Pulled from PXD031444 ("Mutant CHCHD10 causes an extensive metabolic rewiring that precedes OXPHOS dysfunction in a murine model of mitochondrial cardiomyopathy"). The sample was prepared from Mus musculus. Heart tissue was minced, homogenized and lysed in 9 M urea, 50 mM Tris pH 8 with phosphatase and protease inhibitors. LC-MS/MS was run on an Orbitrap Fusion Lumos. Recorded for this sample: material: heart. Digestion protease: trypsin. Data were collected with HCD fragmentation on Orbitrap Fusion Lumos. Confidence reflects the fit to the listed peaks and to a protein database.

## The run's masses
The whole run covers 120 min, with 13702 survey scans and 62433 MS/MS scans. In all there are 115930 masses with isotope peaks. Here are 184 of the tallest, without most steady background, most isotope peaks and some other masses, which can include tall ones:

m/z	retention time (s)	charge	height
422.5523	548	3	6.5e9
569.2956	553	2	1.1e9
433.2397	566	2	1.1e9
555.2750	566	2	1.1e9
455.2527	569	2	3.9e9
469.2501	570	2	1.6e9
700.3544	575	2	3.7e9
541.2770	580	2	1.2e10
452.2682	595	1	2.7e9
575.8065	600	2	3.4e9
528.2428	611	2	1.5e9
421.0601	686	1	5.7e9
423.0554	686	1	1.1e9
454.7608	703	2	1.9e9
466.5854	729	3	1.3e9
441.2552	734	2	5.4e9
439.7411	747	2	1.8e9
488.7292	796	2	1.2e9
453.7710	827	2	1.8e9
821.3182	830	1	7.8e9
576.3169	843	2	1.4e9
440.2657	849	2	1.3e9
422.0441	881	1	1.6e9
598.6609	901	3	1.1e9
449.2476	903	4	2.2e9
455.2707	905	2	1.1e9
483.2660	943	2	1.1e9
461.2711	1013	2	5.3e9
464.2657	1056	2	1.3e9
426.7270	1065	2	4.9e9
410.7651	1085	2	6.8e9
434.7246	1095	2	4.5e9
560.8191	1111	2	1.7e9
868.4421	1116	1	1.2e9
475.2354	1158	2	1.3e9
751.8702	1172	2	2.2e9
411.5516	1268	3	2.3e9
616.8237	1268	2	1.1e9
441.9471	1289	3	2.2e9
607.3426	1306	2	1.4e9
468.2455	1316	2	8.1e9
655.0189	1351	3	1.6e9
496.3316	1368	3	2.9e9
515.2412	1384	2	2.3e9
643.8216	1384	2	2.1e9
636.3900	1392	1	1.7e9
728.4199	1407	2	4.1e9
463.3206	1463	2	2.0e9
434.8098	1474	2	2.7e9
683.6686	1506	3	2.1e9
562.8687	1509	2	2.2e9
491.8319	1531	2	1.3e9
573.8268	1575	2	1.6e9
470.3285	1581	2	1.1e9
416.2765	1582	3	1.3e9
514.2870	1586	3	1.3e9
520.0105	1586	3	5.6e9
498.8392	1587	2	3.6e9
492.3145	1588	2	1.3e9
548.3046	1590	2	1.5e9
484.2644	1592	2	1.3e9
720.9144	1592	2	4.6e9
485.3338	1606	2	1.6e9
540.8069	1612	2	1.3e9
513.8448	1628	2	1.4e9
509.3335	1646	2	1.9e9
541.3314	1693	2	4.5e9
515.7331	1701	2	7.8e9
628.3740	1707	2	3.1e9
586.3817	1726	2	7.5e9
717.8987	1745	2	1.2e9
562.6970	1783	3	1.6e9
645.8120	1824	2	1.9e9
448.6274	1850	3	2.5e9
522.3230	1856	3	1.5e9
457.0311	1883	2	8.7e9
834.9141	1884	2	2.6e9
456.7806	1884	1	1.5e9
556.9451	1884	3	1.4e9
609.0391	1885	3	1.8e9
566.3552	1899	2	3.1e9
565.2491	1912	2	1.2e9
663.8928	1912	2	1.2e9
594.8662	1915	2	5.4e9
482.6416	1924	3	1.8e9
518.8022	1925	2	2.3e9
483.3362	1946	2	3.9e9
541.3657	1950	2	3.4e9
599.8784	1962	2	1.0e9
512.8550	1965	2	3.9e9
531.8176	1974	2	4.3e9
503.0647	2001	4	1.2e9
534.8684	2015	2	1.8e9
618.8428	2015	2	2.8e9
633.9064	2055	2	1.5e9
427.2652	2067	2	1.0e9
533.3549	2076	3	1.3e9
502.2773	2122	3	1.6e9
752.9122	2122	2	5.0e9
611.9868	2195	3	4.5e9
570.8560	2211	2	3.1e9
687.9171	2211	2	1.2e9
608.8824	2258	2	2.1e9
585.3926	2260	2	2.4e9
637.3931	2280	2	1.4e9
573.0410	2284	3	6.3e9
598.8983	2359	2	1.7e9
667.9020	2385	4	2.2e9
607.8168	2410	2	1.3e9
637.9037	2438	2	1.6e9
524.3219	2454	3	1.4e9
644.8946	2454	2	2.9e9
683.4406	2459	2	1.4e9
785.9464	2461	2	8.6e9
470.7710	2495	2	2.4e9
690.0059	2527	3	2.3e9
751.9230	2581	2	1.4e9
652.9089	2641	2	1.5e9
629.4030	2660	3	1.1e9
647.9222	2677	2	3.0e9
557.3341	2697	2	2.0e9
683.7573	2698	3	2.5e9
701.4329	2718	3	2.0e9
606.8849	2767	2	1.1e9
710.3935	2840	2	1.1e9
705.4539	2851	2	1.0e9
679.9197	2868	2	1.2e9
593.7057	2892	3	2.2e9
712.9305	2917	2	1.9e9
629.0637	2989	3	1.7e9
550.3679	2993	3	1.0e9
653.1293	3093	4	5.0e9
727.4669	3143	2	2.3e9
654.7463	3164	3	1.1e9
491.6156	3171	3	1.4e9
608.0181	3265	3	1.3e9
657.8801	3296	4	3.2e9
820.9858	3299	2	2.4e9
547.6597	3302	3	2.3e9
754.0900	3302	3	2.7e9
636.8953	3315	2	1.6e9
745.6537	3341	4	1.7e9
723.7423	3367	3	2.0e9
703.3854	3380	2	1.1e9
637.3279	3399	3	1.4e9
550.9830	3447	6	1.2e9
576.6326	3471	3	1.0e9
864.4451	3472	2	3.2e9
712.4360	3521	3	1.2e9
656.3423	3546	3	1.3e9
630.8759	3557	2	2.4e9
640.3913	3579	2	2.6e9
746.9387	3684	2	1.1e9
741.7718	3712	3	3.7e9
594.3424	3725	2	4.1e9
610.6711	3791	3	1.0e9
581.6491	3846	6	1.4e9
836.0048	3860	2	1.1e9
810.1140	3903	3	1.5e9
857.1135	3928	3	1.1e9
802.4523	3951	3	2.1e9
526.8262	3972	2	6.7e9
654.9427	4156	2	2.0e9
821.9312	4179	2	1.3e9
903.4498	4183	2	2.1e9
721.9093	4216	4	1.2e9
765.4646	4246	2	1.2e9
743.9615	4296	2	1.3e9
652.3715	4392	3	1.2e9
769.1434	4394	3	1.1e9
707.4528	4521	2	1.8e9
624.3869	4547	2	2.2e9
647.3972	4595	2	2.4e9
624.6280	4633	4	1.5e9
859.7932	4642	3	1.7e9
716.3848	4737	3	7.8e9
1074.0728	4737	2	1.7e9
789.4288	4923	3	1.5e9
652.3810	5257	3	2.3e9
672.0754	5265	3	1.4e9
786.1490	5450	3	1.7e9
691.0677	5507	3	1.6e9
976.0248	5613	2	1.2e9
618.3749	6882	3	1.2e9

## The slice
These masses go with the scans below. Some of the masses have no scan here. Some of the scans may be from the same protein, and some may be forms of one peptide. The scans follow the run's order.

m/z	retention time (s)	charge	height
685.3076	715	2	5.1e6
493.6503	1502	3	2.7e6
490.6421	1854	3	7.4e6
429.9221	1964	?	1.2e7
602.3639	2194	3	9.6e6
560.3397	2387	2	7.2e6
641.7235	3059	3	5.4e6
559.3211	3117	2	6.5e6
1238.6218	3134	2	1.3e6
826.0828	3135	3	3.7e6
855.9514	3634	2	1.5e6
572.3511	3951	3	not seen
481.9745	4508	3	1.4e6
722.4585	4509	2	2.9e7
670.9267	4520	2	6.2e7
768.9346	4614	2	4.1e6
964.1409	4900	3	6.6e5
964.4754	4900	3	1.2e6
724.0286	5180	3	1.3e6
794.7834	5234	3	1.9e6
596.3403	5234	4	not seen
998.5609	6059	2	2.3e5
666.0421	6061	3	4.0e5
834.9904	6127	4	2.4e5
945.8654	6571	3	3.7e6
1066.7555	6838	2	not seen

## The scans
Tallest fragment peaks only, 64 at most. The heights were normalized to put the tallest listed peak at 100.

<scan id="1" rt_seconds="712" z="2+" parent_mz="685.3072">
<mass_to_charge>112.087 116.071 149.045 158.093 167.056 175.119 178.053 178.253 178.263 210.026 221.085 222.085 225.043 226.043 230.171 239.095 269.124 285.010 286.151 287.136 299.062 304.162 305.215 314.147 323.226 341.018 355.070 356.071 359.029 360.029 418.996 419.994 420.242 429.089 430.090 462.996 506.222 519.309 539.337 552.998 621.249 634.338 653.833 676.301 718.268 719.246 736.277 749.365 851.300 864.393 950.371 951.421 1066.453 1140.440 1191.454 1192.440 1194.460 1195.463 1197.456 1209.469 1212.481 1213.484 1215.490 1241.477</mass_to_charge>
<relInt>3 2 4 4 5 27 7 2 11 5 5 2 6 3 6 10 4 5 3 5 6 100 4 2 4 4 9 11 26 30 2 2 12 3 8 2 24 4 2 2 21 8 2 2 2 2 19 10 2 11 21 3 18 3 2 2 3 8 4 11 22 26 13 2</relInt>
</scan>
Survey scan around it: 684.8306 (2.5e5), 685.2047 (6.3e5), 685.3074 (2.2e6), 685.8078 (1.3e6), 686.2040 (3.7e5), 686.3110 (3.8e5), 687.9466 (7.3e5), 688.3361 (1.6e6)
Suggested sequence: (+304.21)-DVDDDSDER - 0.99
Assignments: 304.16 [y2]; 175.12 [y1]; 506.22 [y4]; 950.37 [y8]; 621.25 [y5]; 736.28 [y6]; 1066.45 [b7]; 420.24 [b1]; 864.39 [b5]; 749.37 [b4]; 634.34 [b3]; 287.14 [y2-NH3]; 519.31 [b2]; 158.09 [y1-NH3]; 305.22 [whole tag]; 951.42 [b6]; 112.09 [imm(R-NH3)]; 286.15 [y2-H2O]; 851.30 [y7]; 719.25 [y6-NH3]; 676.30 [precursor-H2O(2+)]; 718.27 [y6-H2O]

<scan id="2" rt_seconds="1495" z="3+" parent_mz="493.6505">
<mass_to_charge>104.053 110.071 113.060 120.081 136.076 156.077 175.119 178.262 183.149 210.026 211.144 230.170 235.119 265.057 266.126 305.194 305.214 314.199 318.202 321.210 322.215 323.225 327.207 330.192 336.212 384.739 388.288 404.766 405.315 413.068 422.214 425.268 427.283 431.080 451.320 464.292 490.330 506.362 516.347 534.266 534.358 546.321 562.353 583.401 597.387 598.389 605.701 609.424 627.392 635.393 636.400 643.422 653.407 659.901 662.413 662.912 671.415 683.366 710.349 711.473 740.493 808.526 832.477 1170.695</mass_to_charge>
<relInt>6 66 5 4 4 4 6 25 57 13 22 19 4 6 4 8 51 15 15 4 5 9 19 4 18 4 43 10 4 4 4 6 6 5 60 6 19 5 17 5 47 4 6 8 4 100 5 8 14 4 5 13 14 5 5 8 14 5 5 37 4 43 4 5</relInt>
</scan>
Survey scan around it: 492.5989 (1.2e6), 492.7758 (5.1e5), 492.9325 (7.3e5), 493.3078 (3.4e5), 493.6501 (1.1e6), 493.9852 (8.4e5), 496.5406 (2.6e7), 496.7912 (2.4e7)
Suggested sequence: K(+304.21)THPLFK(+304.21) - 0.70
Assignments: 598.39 [y2]; 110.07 [imm(H)]; 451.32 [y1]; 183.15 [PL-CO internal]; 305.21 [whole tag]; 534.36 [b2]; 808.53 [y4]; 711.47 [y3]; 211.14 [PL internal]; 327.21 [b3-H2O(2+)]; 336.21 [b3(2+)]; 516.35 [b2-H2O]; 653.41 [b3-H2O]; 671.42 [b3]; 643.42 [a3]; 404.77 [y4(2+)]; 506.36 [a2]; 235.12 [HP internal]; 384.74 [b4(2+)]; 120.08 [imm(F)]; 405.32 [a1]

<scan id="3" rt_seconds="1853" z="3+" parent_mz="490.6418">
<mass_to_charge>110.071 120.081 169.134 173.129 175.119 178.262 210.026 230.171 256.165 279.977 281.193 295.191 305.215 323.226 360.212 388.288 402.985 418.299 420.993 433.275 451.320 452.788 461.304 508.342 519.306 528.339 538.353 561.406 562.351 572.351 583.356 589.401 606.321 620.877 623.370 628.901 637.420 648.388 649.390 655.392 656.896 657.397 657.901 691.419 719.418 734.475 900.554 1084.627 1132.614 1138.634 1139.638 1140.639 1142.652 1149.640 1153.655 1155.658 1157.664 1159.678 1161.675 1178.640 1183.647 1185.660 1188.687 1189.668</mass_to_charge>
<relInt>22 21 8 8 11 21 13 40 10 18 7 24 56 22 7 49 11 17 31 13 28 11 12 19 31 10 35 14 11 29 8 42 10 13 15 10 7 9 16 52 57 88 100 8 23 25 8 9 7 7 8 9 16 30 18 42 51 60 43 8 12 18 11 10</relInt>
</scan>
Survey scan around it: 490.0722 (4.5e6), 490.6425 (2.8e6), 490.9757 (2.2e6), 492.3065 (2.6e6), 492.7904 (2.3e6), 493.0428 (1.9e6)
Suggested sequence: (+304.21)-QRFPVSK(+304.21) - 0.90
Assignments: 305.22 [whole tag]; 538.35 [y2]; 572.35 [b2-NH3]; 451.32 [y1]; 734.48 [y4]; 295.19 [b2(2+)]; 719.42 [b3-NH3]; 120.08 [imm(F)]; 433.28 [b1]; 637.42 [y3]; 360.21 [b3-NH3(2+)]

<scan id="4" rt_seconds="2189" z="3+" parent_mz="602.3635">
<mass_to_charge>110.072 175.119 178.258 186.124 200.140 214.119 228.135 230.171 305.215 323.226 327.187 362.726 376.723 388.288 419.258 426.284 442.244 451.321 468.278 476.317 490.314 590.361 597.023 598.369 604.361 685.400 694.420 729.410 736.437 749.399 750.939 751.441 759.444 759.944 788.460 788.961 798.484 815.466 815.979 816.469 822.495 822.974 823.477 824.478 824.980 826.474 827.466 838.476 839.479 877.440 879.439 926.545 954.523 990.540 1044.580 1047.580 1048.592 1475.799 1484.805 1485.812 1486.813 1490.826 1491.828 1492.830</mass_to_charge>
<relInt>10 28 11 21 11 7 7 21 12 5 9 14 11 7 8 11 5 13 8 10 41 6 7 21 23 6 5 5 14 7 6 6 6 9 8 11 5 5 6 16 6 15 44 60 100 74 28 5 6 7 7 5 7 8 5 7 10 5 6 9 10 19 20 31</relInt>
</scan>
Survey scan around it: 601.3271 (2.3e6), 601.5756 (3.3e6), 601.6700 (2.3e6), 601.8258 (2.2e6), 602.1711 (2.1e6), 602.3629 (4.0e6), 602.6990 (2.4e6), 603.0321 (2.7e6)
Suggested sequence: (+304.21)-NK(+304.21)QPMPVNIR - 0.99
Assignments: 490.31 [b3(2+)]; 175.12 [y1]; 604.36 [b5(2+)]; 598.37 [y5]; 305.22 [whole tag]; 426.28 [b2(2+)]; 759.94 [b8(2+) 13C]; 419.26 [b1]; 954.52 [y8]; 759.44 [b8(2+)]; 685.40 [y9-NH3(2+)]; 815.98 [b9(2+)]; 729.41 [y6]

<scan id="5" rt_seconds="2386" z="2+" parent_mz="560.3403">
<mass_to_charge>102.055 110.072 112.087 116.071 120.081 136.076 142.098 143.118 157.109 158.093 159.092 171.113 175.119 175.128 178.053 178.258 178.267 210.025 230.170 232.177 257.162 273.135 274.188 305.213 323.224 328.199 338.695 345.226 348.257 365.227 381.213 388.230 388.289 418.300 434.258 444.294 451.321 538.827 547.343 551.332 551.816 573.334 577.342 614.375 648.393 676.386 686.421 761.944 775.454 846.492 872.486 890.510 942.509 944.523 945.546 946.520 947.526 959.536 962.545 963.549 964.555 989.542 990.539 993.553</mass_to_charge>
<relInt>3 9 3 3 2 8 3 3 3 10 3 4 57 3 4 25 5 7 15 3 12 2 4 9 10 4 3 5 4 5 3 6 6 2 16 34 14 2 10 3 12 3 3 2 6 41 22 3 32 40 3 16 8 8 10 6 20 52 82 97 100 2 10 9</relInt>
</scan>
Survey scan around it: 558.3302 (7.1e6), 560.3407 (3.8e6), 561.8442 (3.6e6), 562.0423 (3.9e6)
Suggested sequence: (+304.21)-ELEVAVR - 0.99
Assignments: 175.12 [y1]; 676.39 [b3]; 846.49 [b5]; 444.29 [y4]; 775.45 [b4]; 686.42 [y6]; 434.26 [b1]; 257.16 [y2-NH3]; 547.34 [b2]; 158.09 [y1-NH3]; 305.21 [whole tag]; 648.39 [a3]; 345.23 [y3]; 328.20 [y3-NH3]; 274.19 [y2]; 551.33 [precursor-H2O(2+)]; 573.33 [y5]; 112.09 [imm(R-NH3)]; 102.06 [imm(E)]; 157.11 [y1-H2O]

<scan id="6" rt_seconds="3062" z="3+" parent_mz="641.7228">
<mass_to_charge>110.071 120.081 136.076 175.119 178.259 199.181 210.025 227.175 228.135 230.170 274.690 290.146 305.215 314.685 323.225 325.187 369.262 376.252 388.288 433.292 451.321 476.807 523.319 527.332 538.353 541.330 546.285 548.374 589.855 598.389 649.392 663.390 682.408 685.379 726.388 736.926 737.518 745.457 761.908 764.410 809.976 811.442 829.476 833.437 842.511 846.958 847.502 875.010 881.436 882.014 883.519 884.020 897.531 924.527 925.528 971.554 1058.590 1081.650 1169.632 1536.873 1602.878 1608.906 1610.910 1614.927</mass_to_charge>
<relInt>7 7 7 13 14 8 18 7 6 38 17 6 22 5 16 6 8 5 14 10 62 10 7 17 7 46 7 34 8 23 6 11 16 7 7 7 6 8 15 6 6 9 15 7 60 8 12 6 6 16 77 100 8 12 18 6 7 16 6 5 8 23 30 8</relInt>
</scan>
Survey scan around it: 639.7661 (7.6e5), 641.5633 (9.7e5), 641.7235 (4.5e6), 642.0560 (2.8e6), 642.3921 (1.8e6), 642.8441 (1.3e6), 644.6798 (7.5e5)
Suggested sequence: (+304.21)-K(+304.21)QSEPFFK(+304.21) - 0.99
Assignments: 451.32 [y1]; 842.51 [y4]; 541.33 [b4(2+)]; 598.39 [y2]; 305.22 [whole tag]; 1081.65 [b4]; 663.39 [b6(2+)]; 433.29 [b2(2+)]; 476.81 [b3(2+)]; 745.46 [y3]; 589.86 [b5(2+)]; 369.26 [b1(2+)]; 1058.59 [y6]; 120.08 [imm(F)]; 736.93 [b7(2+)]; 971.55 [y5]; 737.52 [b1]

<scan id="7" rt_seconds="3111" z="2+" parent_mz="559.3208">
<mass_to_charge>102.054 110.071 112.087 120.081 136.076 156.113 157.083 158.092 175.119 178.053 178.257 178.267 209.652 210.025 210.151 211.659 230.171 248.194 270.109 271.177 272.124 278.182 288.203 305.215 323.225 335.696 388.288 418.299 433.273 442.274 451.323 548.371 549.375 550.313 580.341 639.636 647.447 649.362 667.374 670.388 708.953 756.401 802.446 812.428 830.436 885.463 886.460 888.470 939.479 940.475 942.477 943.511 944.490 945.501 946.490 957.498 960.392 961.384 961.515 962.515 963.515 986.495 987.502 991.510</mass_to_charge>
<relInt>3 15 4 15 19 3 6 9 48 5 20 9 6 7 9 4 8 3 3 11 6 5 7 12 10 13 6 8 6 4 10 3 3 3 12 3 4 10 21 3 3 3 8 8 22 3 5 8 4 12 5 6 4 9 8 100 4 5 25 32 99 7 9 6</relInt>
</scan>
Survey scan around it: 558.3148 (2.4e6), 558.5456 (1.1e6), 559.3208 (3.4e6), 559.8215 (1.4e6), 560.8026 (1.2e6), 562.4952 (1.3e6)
Suggested sequence: (+304.21)-GAFSYLR - 0.99
Assignments: 175.12 [y1]; 830.44 [b5]; 667.37 [b4]; 136.08 [imm(Y)]; 120.08 [imm(F)]; 580.34 [b3]; 305.22 [whole tag]; 271.18 [y2-NH3]; 649.36 [b4-H2O]; 158.09 [y1-NH3]; 802.45 [a5]; 812.43 [b5-H2O]; 288.20 [y2]; 433.27 [b2]; 112.09 [imm(R-NH3)]; 550.31 [precursor-H2O(2+)]; 756.40 [y6]

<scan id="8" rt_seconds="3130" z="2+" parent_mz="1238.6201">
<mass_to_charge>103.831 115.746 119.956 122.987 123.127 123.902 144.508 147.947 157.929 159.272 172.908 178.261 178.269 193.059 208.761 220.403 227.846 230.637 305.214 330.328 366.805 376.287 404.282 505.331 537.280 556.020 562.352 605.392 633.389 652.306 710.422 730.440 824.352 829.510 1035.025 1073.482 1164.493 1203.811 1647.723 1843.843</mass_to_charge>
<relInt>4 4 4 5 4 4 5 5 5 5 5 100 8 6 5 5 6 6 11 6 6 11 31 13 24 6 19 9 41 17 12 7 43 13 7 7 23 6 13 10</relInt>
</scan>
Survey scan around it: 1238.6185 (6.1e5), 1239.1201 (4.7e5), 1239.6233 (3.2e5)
Suggested sequence: (+304.21)-VTGAPVPAVSEPQDGDDFQSR - 0.99
Assignments: 824.35 [y7]; 633.39 [b4]; 404.28 [b1]; 537.28 [y4]; 1164.49 [y10]; 562.35 [b3]; 652.31 [y5]; 505.33 [b2]; 1647.72 [y15]; 829.51 [b6]; 376.29 [a1]; 305.21 [whole tag]; 1843.84 [y17]; 605.39 [a4]; 730.44 [b5]

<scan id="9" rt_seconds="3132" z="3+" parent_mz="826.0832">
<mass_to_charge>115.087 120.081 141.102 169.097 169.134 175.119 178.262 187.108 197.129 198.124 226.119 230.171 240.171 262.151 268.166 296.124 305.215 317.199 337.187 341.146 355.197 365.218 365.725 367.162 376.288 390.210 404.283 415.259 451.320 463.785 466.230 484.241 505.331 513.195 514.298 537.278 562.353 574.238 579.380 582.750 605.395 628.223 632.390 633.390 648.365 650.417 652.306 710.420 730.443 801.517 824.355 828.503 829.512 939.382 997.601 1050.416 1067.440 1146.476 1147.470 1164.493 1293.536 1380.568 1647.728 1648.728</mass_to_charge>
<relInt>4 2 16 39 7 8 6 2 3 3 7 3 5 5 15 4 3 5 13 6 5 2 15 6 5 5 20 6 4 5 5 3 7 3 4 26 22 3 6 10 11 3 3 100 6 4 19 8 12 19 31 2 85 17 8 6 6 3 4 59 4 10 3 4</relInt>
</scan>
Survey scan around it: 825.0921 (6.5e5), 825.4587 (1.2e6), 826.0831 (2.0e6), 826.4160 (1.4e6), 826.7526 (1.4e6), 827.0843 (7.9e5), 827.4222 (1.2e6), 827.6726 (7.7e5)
Same neutral mass as scan 8, at another charge and at about the same time. Recurring here: that scan's b4, b5, b6, y4, y5, y7, y10 and y15.
Suggested sequence: (+304.21)-VTGAPVPAVSEPQDGDDFQSR - 0.99
Assignments: 633.39 [b4]; 829.51 [b6]; 1164.49 [y10]; 169.10 [AP internal]; 824.36 [y7]; 537.28 [y4]; 562.35 [b3]; 404.28 [b1]; 652.31 [y5]; 801.52 [a6]; 939.38 [y8]; 141.10 [AP-CO internal]; 268.17 [APV internal]; 730.44 [b5]; 605.40 [a4]; 1380.57 [y12]; 582.75 [y10(2+)]; 175.12 [y1]; 997.60 [b8]; 169.13 [PV-CO internal]; 505.33 [b2]; 226.12 [PQ internal]; 1050.42 [y9-NH3]; 1067.44 [y9]; 341.15 [PQD internal]; 262.15 [y2]; 355.20 [PAVS internal]; 376.29 [a1]; 390.21 [y3]; 1147.47 [y10-NH3]; 1648.73 [y15 13C]; 1293.54 [y11]; 574.24 [y10-NH3(2+)]; 305.22 [whole tag]; 628.22 [PQDGDD internal]; 197.13 [PV internal]; 1146.48 [y10-H2O]; 1647.73 [y15]; 198.12 [PQ-CO internal]; 513.20 [PQDGD internal]; 484.24 [PAVSE internal]; 120.08 [imm(F)]; 365.22 [APVP internal]; 187.11 [VS internal]

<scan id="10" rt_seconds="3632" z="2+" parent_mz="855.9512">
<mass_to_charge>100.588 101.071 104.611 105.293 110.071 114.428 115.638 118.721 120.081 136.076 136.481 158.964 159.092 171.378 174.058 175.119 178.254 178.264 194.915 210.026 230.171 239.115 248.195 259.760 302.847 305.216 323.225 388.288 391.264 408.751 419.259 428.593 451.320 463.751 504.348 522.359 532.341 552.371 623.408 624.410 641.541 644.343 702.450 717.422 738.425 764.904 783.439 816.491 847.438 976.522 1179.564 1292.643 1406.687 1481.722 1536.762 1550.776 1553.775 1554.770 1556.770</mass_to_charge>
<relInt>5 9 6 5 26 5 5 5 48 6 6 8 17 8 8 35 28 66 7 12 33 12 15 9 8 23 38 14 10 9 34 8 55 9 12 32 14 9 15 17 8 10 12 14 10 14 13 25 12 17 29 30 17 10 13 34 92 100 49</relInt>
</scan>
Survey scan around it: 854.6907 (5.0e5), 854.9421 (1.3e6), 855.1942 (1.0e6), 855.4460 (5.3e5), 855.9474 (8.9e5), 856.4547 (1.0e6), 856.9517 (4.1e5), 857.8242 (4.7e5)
Suggested sequence: (+304.21)-NIGLNC(+57.02)WTVSSR - 0.99
Assignments: 175.12 [y1]; 419.26 [b1]; 1292.64 [y11]; 1179.56 [y10]; 816.49 [b5]; 305.22 [whole tag]; 159.09 [imm(W)]; 976.52 [b6]; 532.34 [b2]; 847.44 [precursor-NH3(2+)]; 504.35 [a2]; 702.45 [b4]; 391.26 [a1]

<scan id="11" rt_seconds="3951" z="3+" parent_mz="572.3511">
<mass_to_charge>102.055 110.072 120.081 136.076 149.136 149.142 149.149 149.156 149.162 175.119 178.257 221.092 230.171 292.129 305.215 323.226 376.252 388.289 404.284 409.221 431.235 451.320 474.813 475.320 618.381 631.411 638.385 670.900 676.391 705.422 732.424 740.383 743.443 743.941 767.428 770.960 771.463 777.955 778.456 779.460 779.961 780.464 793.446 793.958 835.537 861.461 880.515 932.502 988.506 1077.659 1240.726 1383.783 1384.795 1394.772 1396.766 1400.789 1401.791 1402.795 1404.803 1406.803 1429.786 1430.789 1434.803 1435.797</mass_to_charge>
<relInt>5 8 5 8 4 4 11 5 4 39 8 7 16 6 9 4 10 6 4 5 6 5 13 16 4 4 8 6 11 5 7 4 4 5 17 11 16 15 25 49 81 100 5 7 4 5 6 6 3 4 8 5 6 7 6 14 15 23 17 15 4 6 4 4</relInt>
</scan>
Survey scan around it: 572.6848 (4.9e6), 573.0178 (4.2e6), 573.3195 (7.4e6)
Suggested sequence: (+304.21)-AVYELLK(+304.21)DR - 0.99
Assignments: 175.12 [y1]; 767.43 [b4]; 475.32 [b2]; 771.46 [b8(2+) 13C]; 474.81 [y5(2+)]; 770.96 [b8(2+)]; 376.25 [b1]; 305.22 [whole tag]; 638.39 [b3]; 136.08 [imm(Y)]; 1240.73 [y7]; 880.52 [b5]; 102.06 [imm(E)]; 705.42 [y3-NH3]; 1077.66 [y6]; 835.54 [y4]

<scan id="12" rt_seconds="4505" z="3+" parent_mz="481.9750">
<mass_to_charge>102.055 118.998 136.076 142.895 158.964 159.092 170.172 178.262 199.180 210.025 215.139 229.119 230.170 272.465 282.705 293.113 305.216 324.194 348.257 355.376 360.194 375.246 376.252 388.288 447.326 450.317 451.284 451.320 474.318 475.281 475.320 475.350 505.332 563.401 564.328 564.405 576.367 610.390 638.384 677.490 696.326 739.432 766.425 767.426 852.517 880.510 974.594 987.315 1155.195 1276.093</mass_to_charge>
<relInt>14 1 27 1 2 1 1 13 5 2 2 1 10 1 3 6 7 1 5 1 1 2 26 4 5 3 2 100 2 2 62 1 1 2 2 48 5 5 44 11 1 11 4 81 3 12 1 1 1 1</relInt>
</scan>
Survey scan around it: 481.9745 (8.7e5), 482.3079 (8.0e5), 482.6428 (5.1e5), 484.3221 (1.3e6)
Compared with scan 11, this peptide measures about 271.13 Da lighter. The peaks in common include that scan's b1, b2, b3, b4 and b5. Shifted by that mass: that scan's y4 to 564.41 (y2 here).
Suggested sequence: (+304.21)-AVYELLK(+304.21) - 0.98
Assignments: 451.32 [y1]; 767.43 [b4]; 475.32 [b2]; 564.41 [y2]; 638.38 [b3]; 136.08 [imm(Y)]; 376.25 [b1]; 102.06 [imm(E)]; 880.51 [b5]; 677.49 [y3]; 739.43 [a4]; 305.22 [whole tag]; 293.11 [YE internal]; 610.39 [a3]; 348.26 [a1]; 447.33 [a2]; 852.52 [a5]; 282.71 [y2(2+)]

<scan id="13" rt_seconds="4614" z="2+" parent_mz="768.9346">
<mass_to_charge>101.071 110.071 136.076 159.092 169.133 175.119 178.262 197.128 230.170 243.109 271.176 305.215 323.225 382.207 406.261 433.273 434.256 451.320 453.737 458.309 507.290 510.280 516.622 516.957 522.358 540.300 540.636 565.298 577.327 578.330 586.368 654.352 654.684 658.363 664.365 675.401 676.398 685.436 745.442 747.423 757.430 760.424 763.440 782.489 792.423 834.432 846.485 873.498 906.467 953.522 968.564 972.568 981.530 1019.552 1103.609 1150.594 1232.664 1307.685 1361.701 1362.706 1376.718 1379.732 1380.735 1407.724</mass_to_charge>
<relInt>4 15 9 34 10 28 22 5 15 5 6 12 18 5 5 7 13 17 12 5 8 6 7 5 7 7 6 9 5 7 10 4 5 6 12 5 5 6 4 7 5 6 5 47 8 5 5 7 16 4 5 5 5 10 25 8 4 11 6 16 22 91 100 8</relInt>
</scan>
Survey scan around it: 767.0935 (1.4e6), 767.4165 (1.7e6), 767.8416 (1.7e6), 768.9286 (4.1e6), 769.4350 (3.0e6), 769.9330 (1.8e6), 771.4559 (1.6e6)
Suggested sequence: (+304.21)-EMVQNLMVLR - 0.99
Assignments: 175.12 [y1]; 1103.61 [y9]; 906.47 [b5]; 434.26 [b1]; 305.22 [whole tag]; 664.37 [b3]; 1019.55 [b6]; 565.30 [b2]; 792.42 [b4]; 1150.59 [b7]; 873.50 [y7]; 271.18 [y2-NH3]; 760.42 [precursor-NH3(2+)]; 972.57 [y8]; 406.26 [a1]; 101.07 [imm(Q)]; 745.44 [y6]

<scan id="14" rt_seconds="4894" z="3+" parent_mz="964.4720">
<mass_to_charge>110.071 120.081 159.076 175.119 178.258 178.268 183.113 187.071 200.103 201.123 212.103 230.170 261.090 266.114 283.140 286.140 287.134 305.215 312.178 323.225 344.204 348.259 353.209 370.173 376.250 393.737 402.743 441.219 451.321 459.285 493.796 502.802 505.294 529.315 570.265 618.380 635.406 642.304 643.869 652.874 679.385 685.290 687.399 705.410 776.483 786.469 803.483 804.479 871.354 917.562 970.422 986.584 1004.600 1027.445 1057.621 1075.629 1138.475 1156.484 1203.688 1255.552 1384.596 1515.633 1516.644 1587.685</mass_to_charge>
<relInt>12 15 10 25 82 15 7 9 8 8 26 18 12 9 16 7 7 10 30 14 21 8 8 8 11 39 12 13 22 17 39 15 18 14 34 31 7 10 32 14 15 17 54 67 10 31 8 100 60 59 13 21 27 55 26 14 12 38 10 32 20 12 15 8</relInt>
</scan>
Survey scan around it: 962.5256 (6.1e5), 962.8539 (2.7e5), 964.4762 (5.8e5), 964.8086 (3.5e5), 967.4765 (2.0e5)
Suggested sequence: (+304.21)-AELSVLSAQTAMEVEGVGEDEEHR via the M+1 peak - 0.98
Assignments: 804.48 [b5]; 705.41 [b4]; 871.35 [y7]; 917.56 [b6]; 1027.45 [y9]; 687.40 [b4-H2O]; 1156.48 [y10]; 570.27 [y4]; 1255.55 [y11]; 618.38 [b3]; 786.47 [b5-H2O]; 312.18 [y2]; 1004.60 [b7]; 1057.62 [b8-H2O]; 175.12 [y1]; 986.58 [b7-H2O]; 1384.60 [y12]; 505.29 [b2]; 685.29 [y5]; 1516.64 [y13 13C]; 1075.63 [b8]; 970.42 [y8]; 441.22 [y3]; 261.09 [ME internal]; 1515.63 [y13]; 110.07 [imm(H)]; 1138.48 [y10-H2O]; 376.25 [b1]; 159.08 [SA internal]; 305.22 [whole tag]; 1203.69 [b9]; 776.48 [a5]; 187.07 [EG internal]; 200.10 [AQ internal]; 201.12 [LS internal]; 348.26 [a1]; 183.11 [LS-H2O internal]; 287.13 [SAQ internal]; 286.14 [VEG internal]

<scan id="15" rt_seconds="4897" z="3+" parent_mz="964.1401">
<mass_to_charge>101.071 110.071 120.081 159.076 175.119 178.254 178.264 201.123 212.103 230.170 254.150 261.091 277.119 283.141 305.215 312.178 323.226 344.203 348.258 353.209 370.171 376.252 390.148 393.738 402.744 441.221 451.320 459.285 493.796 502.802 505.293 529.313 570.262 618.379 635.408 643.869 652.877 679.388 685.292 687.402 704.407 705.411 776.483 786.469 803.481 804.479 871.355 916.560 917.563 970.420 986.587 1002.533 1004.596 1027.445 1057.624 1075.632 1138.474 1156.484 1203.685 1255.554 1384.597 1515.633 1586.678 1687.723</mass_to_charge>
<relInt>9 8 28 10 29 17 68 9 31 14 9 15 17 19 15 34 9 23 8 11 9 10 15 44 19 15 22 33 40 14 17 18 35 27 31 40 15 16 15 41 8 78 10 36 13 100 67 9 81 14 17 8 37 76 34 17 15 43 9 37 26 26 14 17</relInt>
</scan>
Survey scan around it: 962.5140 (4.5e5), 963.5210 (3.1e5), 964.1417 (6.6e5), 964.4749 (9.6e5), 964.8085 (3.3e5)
Suggested sequence: (+304.21)-AELSVLSAQTAMEVEGVGEDEEHR - 0.99
Assignments: 804.48 [b5]; 917.56 [b6]; 705.41 [b4]; 1027.45 [y9]; 871.36 [y7]; 1156.48 [y10]; 687.40 [b4-H2O]; 1004.60 [b7]; 1255.55 [y11]; 786.47 [b5-H2O]; 570.26 [y4]; 312.18 [y2]; 1057.62 [b8-H2O]; 175.12 [y1]; 618.38 [b3]; 1384.60 [y12]; 1515.63 [y13]; 986.59 [b7-H2O]; 1075.63 [b8]; 1687.72 [y15]; 277.12 [y4-NH3(2+)]; 505.29 [b2]; 441.22 [y3]; 685.29 [y5]; 261.09 [ME internal]; 1138.47 [y10-H2O]; 305.22 [whole tag]; 1586.68 [y14]; 970.42 [y8]; 159.08 [SA internal]; 776.48 [a5]; 376.25 [b1]; 1203.69 [b9]; 201.12 [LS internal]; 101.07 [imm(Q)]; 348.26 [a1]; 110.07 [imm(H)]

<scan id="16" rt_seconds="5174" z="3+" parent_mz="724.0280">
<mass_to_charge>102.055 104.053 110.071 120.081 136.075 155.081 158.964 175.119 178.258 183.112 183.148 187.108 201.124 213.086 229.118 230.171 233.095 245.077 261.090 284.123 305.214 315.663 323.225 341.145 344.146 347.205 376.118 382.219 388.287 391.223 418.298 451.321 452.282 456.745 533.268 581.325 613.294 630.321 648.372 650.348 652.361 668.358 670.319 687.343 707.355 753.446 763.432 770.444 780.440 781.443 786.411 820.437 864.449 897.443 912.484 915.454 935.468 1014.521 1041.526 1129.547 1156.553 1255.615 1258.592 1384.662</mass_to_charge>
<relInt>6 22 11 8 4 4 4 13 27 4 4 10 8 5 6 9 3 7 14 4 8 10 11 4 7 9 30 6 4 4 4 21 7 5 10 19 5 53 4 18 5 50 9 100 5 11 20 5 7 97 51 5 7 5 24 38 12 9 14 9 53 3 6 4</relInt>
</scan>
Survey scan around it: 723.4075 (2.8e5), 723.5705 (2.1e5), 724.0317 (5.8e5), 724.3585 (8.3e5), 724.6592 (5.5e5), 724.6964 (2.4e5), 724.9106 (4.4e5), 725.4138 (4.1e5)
Suggested sequence: (+304.21)-FESIMEDVEVGPGETAR - 0.99
Assignments: 687.34 [y7]; 781.44 [b4]; 630.32 [y6]; 1156.55 [b7]; 786.41 [y8]; 668.36 [b3]; 915.45 [y9]; 376.12 [MED internal]; 912.48 [b5]; 104.05 [imm(M)]; 763.43 [b4-H2O]; 581.33 [b2]; 650.35 [b3-H2O]; 1041.53 [b6]; 261.09 [ME internal]; 175.12 [y1]; 753.45 [a4]; 315.66 [y6(2+)]; 533.27 [y5]; 670.32 [y7-NH3]; 347.21 [y3]; 1014.52 [y10]; 1129.55 [y11]; 305.21 [whole tag]; 120.08 [imm(F)]; 201.12 [SI internal]; 245.08 [ED internal]; 452.28 [b1]; 344.15 [EDV internal]; 229.12 [VE internal]; 102.06 [imm(E)]; 1258.59 [y12]; 897.44 [y9-H2O]; 613.29 [y6-NH3]; 183.11 [SI-H2O internal]; 1384.66 [b9]; 284.12 [PGE internal]; 155.08 [GP internal]; 341.15 [GPGE internal]; 1255.62 [b8]; 233.10 [ME-CO internal]

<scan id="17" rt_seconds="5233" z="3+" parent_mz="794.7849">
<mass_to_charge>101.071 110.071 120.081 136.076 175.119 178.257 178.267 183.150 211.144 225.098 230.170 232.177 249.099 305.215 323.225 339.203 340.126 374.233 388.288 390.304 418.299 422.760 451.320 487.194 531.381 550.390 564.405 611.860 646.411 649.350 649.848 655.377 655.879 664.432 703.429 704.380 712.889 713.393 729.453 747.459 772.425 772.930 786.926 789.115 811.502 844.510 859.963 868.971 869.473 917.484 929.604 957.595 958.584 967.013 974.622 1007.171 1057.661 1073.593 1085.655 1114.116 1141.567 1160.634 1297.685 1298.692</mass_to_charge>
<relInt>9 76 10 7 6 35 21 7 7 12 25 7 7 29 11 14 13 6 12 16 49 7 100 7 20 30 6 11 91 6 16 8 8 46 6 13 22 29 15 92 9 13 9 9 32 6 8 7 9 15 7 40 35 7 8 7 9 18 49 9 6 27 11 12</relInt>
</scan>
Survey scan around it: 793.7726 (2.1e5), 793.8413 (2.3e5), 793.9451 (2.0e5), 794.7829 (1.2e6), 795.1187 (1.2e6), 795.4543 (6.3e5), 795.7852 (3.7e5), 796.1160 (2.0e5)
Suggested sequence: (+304.21)-ILDTPLQHSDFFNVK(+304.21) - 0.99
Assignments: 451.32 [y1]; 747.46 [b4]; 646.41 [b3]; 110.07 [imm(H)]; 1085.66 [b7]; 418.30 [b1]; 664.43 [y3]; 957.60 [b6]; 811.50 [y4]; 550.39 [y2]; 713.39 [b10(2+) 13C]; 305.22 [whole tag]; 1160.63 [y7]; 712.89 [b10(2+)]; 531.38 [b2]; 1073.59 [y6]; 390.30 [a1]; 729.45 [b4-H2O]; 917.48 [y13-H2O(2+)]; 339.20 [PLQ internal]; 704.38 [b10-NH3(2+)]; 340.13 [HSD internal]; 225.10 [HS internal]; 1298.69 [y8 13C]; 611.86 [b8(2+)]; 1297.69 [y8]; 120.08 [imm(F)]; 789.12 [precursor-NH3(3+)]; 1057.66 [a7]; 101.07 [imm(Q)]; 869.47 [y12(2+) 13C]; 859.96 [b12(2+)]; 655.88 [b9(2+) 13C]; 655.38 [b9(2+)]; 929.60 [a6]; 183.15 [PL-CO internal]; 211.14 [PL internal]; 487.19 [HSDF internal]; 868.97 [y12(2+)]; 649.35 [y8(2+)]; 844.51 [b5]

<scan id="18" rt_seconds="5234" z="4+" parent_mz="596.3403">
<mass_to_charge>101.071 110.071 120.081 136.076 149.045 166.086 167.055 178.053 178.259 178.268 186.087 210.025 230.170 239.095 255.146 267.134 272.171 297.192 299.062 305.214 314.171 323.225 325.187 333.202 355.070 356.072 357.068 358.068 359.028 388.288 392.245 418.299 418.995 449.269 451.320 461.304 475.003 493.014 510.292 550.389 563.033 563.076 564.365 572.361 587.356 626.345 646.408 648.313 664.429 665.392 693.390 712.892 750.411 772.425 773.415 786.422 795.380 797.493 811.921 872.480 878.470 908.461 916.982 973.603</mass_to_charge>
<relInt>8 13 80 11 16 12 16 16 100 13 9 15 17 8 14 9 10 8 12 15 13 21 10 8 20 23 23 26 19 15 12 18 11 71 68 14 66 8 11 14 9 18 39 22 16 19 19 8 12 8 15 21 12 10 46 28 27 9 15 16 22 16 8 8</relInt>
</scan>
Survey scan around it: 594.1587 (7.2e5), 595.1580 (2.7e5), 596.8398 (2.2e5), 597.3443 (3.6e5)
The same neutral mass as scan 17, at another charge and at about the same time. Shared peaks include that scan's b1, b3, b10(2+), y1, y2 and y3.
Suggested sequence: (+304.21)-ILDTPLQHSDFFNVK(+304.21) - 0.99
Assignments: 120.08 [imm(F)]; 451.32 [y1]; 786.42 [b11(2+)]; 712.89 [b10(2+)]; 646.41 [b3]; 418.30 [b1]; 908.46 [b13-NH3(2+)]; 305.21 [whole tag]; 550.39 [y2]; 110.07 [imm(H)]; 664.43 [y3]; 101.07 [imm(Q)]; 916.98 [b13(2+)]

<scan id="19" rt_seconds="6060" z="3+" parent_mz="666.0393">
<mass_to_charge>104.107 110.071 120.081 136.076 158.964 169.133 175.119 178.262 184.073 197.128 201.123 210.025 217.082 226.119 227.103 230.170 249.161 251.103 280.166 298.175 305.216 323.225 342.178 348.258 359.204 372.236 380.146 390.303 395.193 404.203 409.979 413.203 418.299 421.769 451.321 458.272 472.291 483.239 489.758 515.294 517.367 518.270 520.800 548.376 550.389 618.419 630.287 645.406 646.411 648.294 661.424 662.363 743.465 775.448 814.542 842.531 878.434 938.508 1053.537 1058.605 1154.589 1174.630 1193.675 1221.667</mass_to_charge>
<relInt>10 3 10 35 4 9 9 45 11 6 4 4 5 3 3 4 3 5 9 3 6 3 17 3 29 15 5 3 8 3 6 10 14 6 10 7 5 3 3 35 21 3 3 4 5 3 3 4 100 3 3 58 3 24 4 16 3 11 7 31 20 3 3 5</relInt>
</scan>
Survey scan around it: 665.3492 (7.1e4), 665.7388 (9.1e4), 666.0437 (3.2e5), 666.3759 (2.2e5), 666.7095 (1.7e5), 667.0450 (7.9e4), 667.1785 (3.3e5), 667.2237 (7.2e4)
Suggested sequence: (+304.21)-LVEPVTDYLFGVPSR - 0.99
Assignments: 646.41 [b3]; 662.36 [y6]; 136.08 [imm(Y)]; 515.29 [y5]; 1058.61 [b7]; 359.20 [y3]; 775.45 [y7]; 517.37 [b2]; 1154.59 [y10]; 342.18 [y3-NH3]; 842.53 [b5]; 418.30 [b1]; 938.51 [y8]; 120.08 [imm(F)]; 413.20 [PVTD internal]; 280.17 [PVT-H2O internal]; 169.13 [PV-CO internal]; 175.12 [y1]; 1053.54 [y9]; 458.27 [y4]; 305.22 [whole tag]; 197.13 [PV internal]; 380.15 [TDY internal]; 1221.67 [b8]; 217.08 [TD internal]; 814.54 [a5]; 201.12 [VT internal]; 743.47 [b4]; 298.18 [PVT internal]; 390.30 [a1]; 1193.68 [a8]; 618.42 [a3]; 518.27 [y9-H2O(2+)]; 227.10 [EP internal]

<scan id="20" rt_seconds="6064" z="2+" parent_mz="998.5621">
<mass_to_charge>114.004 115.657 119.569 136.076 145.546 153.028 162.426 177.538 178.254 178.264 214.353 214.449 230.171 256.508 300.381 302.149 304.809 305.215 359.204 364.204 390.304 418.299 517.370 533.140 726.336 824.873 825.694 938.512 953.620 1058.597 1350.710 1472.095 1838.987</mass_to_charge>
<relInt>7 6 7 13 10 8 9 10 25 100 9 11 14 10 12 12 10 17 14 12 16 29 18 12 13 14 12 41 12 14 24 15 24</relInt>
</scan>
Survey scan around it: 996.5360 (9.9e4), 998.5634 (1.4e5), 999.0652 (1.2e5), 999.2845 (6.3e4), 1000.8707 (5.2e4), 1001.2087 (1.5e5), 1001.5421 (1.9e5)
The same neutral mass as scan 19, in a different charge state and at about the same time. Shared peaks include scan 19's b1, b2, b7, y3 and y8.
Suggested sequence: (+304.21)-LVEPVTDYLFGVPSR - 0.90
Assignments: 938.51 [y8]; 418.30 [b1]; 1350.71 [y12]; 517.37 [b2]; 305.22 [whole tag]; 390.30 [a1]; 359.20 [y3]; 1058.60 [b7]; 136.08 [imm(Y)]

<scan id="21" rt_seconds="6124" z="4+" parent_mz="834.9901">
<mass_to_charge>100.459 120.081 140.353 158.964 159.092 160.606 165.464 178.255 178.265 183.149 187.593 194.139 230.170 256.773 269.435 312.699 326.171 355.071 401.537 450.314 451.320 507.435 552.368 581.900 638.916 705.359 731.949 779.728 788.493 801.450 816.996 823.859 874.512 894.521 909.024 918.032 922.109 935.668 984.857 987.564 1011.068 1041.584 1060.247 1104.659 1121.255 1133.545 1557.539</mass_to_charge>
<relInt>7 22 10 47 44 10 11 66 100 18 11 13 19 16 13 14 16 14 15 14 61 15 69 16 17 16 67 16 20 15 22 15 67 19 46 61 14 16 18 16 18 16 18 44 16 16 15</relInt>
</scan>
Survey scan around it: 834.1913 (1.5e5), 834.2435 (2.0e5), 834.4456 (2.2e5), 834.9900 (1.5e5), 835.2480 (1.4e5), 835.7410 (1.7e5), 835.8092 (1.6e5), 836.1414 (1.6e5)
Suggested sequence: (+304.21)-K(+304.21)VVNLNGELGDSWIVPLDNLTK(+304.21) - 0.99
Assignments: 552.37 [y2]; 731.95 [b8(2+)]; 874.51 [b11(2+)]; 451.32 [y1]; 918.03 [b12(2+)]; 909.02 [b12-H2O(2+)]; 159.09 [imm(W)]; 1104.66 [y7]; 817.00 [b10(2+)]; 788.49 [b9(2+)]; 894.52 [y5]; 1011.07 [b13(2+)]; 638.92 [b6(2+)]; 326.17 [PLD internal]; 581.90 [b5(2+)]

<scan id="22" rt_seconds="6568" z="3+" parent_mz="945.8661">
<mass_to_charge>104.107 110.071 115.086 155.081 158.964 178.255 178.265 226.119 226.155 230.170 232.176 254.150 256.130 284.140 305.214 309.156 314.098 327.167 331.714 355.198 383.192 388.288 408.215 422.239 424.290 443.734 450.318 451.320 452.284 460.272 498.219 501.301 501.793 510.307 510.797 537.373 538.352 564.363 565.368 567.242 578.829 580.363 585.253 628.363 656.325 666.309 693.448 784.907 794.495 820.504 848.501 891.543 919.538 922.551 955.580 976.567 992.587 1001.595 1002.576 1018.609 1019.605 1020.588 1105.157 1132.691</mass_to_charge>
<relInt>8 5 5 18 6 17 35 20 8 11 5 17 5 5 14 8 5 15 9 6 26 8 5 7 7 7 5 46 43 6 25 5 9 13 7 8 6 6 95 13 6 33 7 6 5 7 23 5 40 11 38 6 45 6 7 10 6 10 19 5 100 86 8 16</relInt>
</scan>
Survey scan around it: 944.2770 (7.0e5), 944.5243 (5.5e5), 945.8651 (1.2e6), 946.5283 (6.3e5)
Suggested sequence: (+304.21)-FLPWATPGVEDSVLPQTLEK(+304.21) - 0.99
Assignments: 1019.61 [y6]; 565.37 [b2]; 1020.59 [b6]; 451.32 [y1]; 919.54 [b5]; 452.28 [b1]; 794.50 [y4]; 848.50 [b4]; 580.36 [y2]; 383.19 [PGVE internal]; 498.22 [PGVED internal]; 693.45 [y3]; 226.12 [PQ internal]; 1002.58 [b6-H2O]; 155.08 [PG internal]; 254.15 [PGV internal]; 1132.69 [y7]; 327.17 [PQT internal]; 305.21 [whole tag]; 510.31 [y6(2+)]; 820.50 [a4]; 1001.60 [y6-H2O]; 501.79 [y6-NH3(2+)]; 309.16 [PQT-H2O internal]; 537.37 [a2]; 585.25 [PGVEDS internal]; 424.29 [a1]; 992.59 [a6]; 355.20 [TPGV internal]; 891.54 [a5]; 922.55 [y5]; 501.30 [y6-H2O(2+)]; 284.14 [PW internal]; 256.13 [TPG internal]

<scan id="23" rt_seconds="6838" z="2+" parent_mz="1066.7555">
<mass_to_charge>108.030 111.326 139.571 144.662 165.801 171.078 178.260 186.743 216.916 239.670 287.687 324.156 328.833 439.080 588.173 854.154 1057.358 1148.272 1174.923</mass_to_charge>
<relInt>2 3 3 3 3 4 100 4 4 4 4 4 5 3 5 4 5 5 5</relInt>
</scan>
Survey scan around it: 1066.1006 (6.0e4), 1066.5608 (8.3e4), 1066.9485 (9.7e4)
Suggested sequence: unknown

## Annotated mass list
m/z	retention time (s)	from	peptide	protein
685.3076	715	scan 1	(+304.21)-DVDDDSDER	Abcf1
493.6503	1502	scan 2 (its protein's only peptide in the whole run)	K(+304.21)THPLFK(+304.21) (uncertain)	Mt-Cyb, if the peptide is right (rests on one peptide)
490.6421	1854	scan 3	(+304.21)-QRFPVSK(+304.21)	Fuca2
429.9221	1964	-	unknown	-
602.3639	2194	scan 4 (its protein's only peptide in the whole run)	(+304.21)-NK(+304.21)QPMPVNIR	Chtop (rests on one peptide)
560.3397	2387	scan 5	(+304.21)-ELEVAVR	Fuca2
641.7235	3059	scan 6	(+304.21)-K(+304.21)QSEPFFK(+304.21)	G6pdx (or a close relative)
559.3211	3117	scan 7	(+304.21)-GAFSYLR	Speg
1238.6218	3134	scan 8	(+304.21)-VTGAPVPAVSEPQDGDDFQSR	Mrps2
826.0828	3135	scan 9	(+304.21)-VTGAPVPAVSEPQDGDDFQSR	Mrps2
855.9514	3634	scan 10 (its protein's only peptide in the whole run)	(+304.21)-NIGLNC(+57.02)WTVSSR	Retn (rests on one peptide)
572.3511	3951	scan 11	(+304.21)-AVYELLK(+304.21)DR	Podxl
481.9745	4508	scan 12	(+304.21)-AVYELLK(+304.21)	Podxl (or a close relative)
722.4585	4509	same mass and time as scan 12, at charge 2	(+304.21)-AVYELLK(+304.21)	Podxl (or a close relative)
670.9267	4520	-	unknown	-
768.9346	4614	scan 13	(+304.21)-EMVQNLMVLR	G6pdx (or a close relative)
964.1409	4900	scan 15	(+304.21)-AELSVLSAQTAMEVEGVGEDEEHR	Speg
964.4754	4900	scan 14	(+304.21)-AELSVLSAQTAMEVEGVGEDEEHR via the M+1 peak	Speg
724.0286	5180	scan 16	(+304.21)-FESIMEDVEVGPGETAR	Speg
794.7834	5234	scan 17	(+304.21)-ILDTPLQHSDFFNVK(+304.21)	Mrps2
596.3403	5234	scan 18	(+304.21)-ILDTPLQHSDFFNVK(+304.21)	Mrps2
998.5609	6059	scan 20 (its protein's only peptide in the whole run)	(+304.21)-LVEPVTDYLFGVPSR	Pdgfrb (rests on one peptide)
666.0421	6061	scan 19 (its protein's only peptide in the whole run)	(+304.21)-LVEPVTDYLFGVPSR	Pdgfrb (rests on one peptide)
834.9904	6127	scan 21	(+304.21)-K(+304.21)VVNLNGELGDSWIVPLDNLTK(+304.21)	Podxl
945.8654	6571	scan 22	(+304.21)-FLPWATPGVEDSVLPQTLEK(+304.21)	Speg
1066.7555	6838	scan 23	unknown	-

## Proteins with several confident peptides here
- Scans 3 and 5: 2 peptides of Plasma alpha-L-fucosidase (Fuca2, Q99KR8). These scans cover residues 158-164 and 196-202 of its 461 residues.
- Scans 6 and 13: 2 peptides of Glucose-6-phosphate 1-dehydrogenase X (G6pdx, Q00612). These scans cover residues 82-89 and 206-215 of its 515 residues. Each could also come from a close relative.
- Scans 7, 14, 15, 16 and 22: 4 peptides of Striated muscle-specific serine/threonine-protein kinase (Speg, Q62407). These scans cover residues 645-664, 1492-1508, 1575-1598 and 1615-1621 of its 3262 residues.
- Scans 8, 9, 17 and 18: 2 peptides of Small ribosomal subunit protein uS2m (Mrps2, Q924T2). These scans cover residues 38-73 of its 291 residues.
- Scans 11, 12 and 21: 3 peptides of Podocalyxin (Podxl, Q9R0M4). These scans cover residues 368-376 and 471-492 of its 503 residues. 1 of the peptides could also come from a close relative.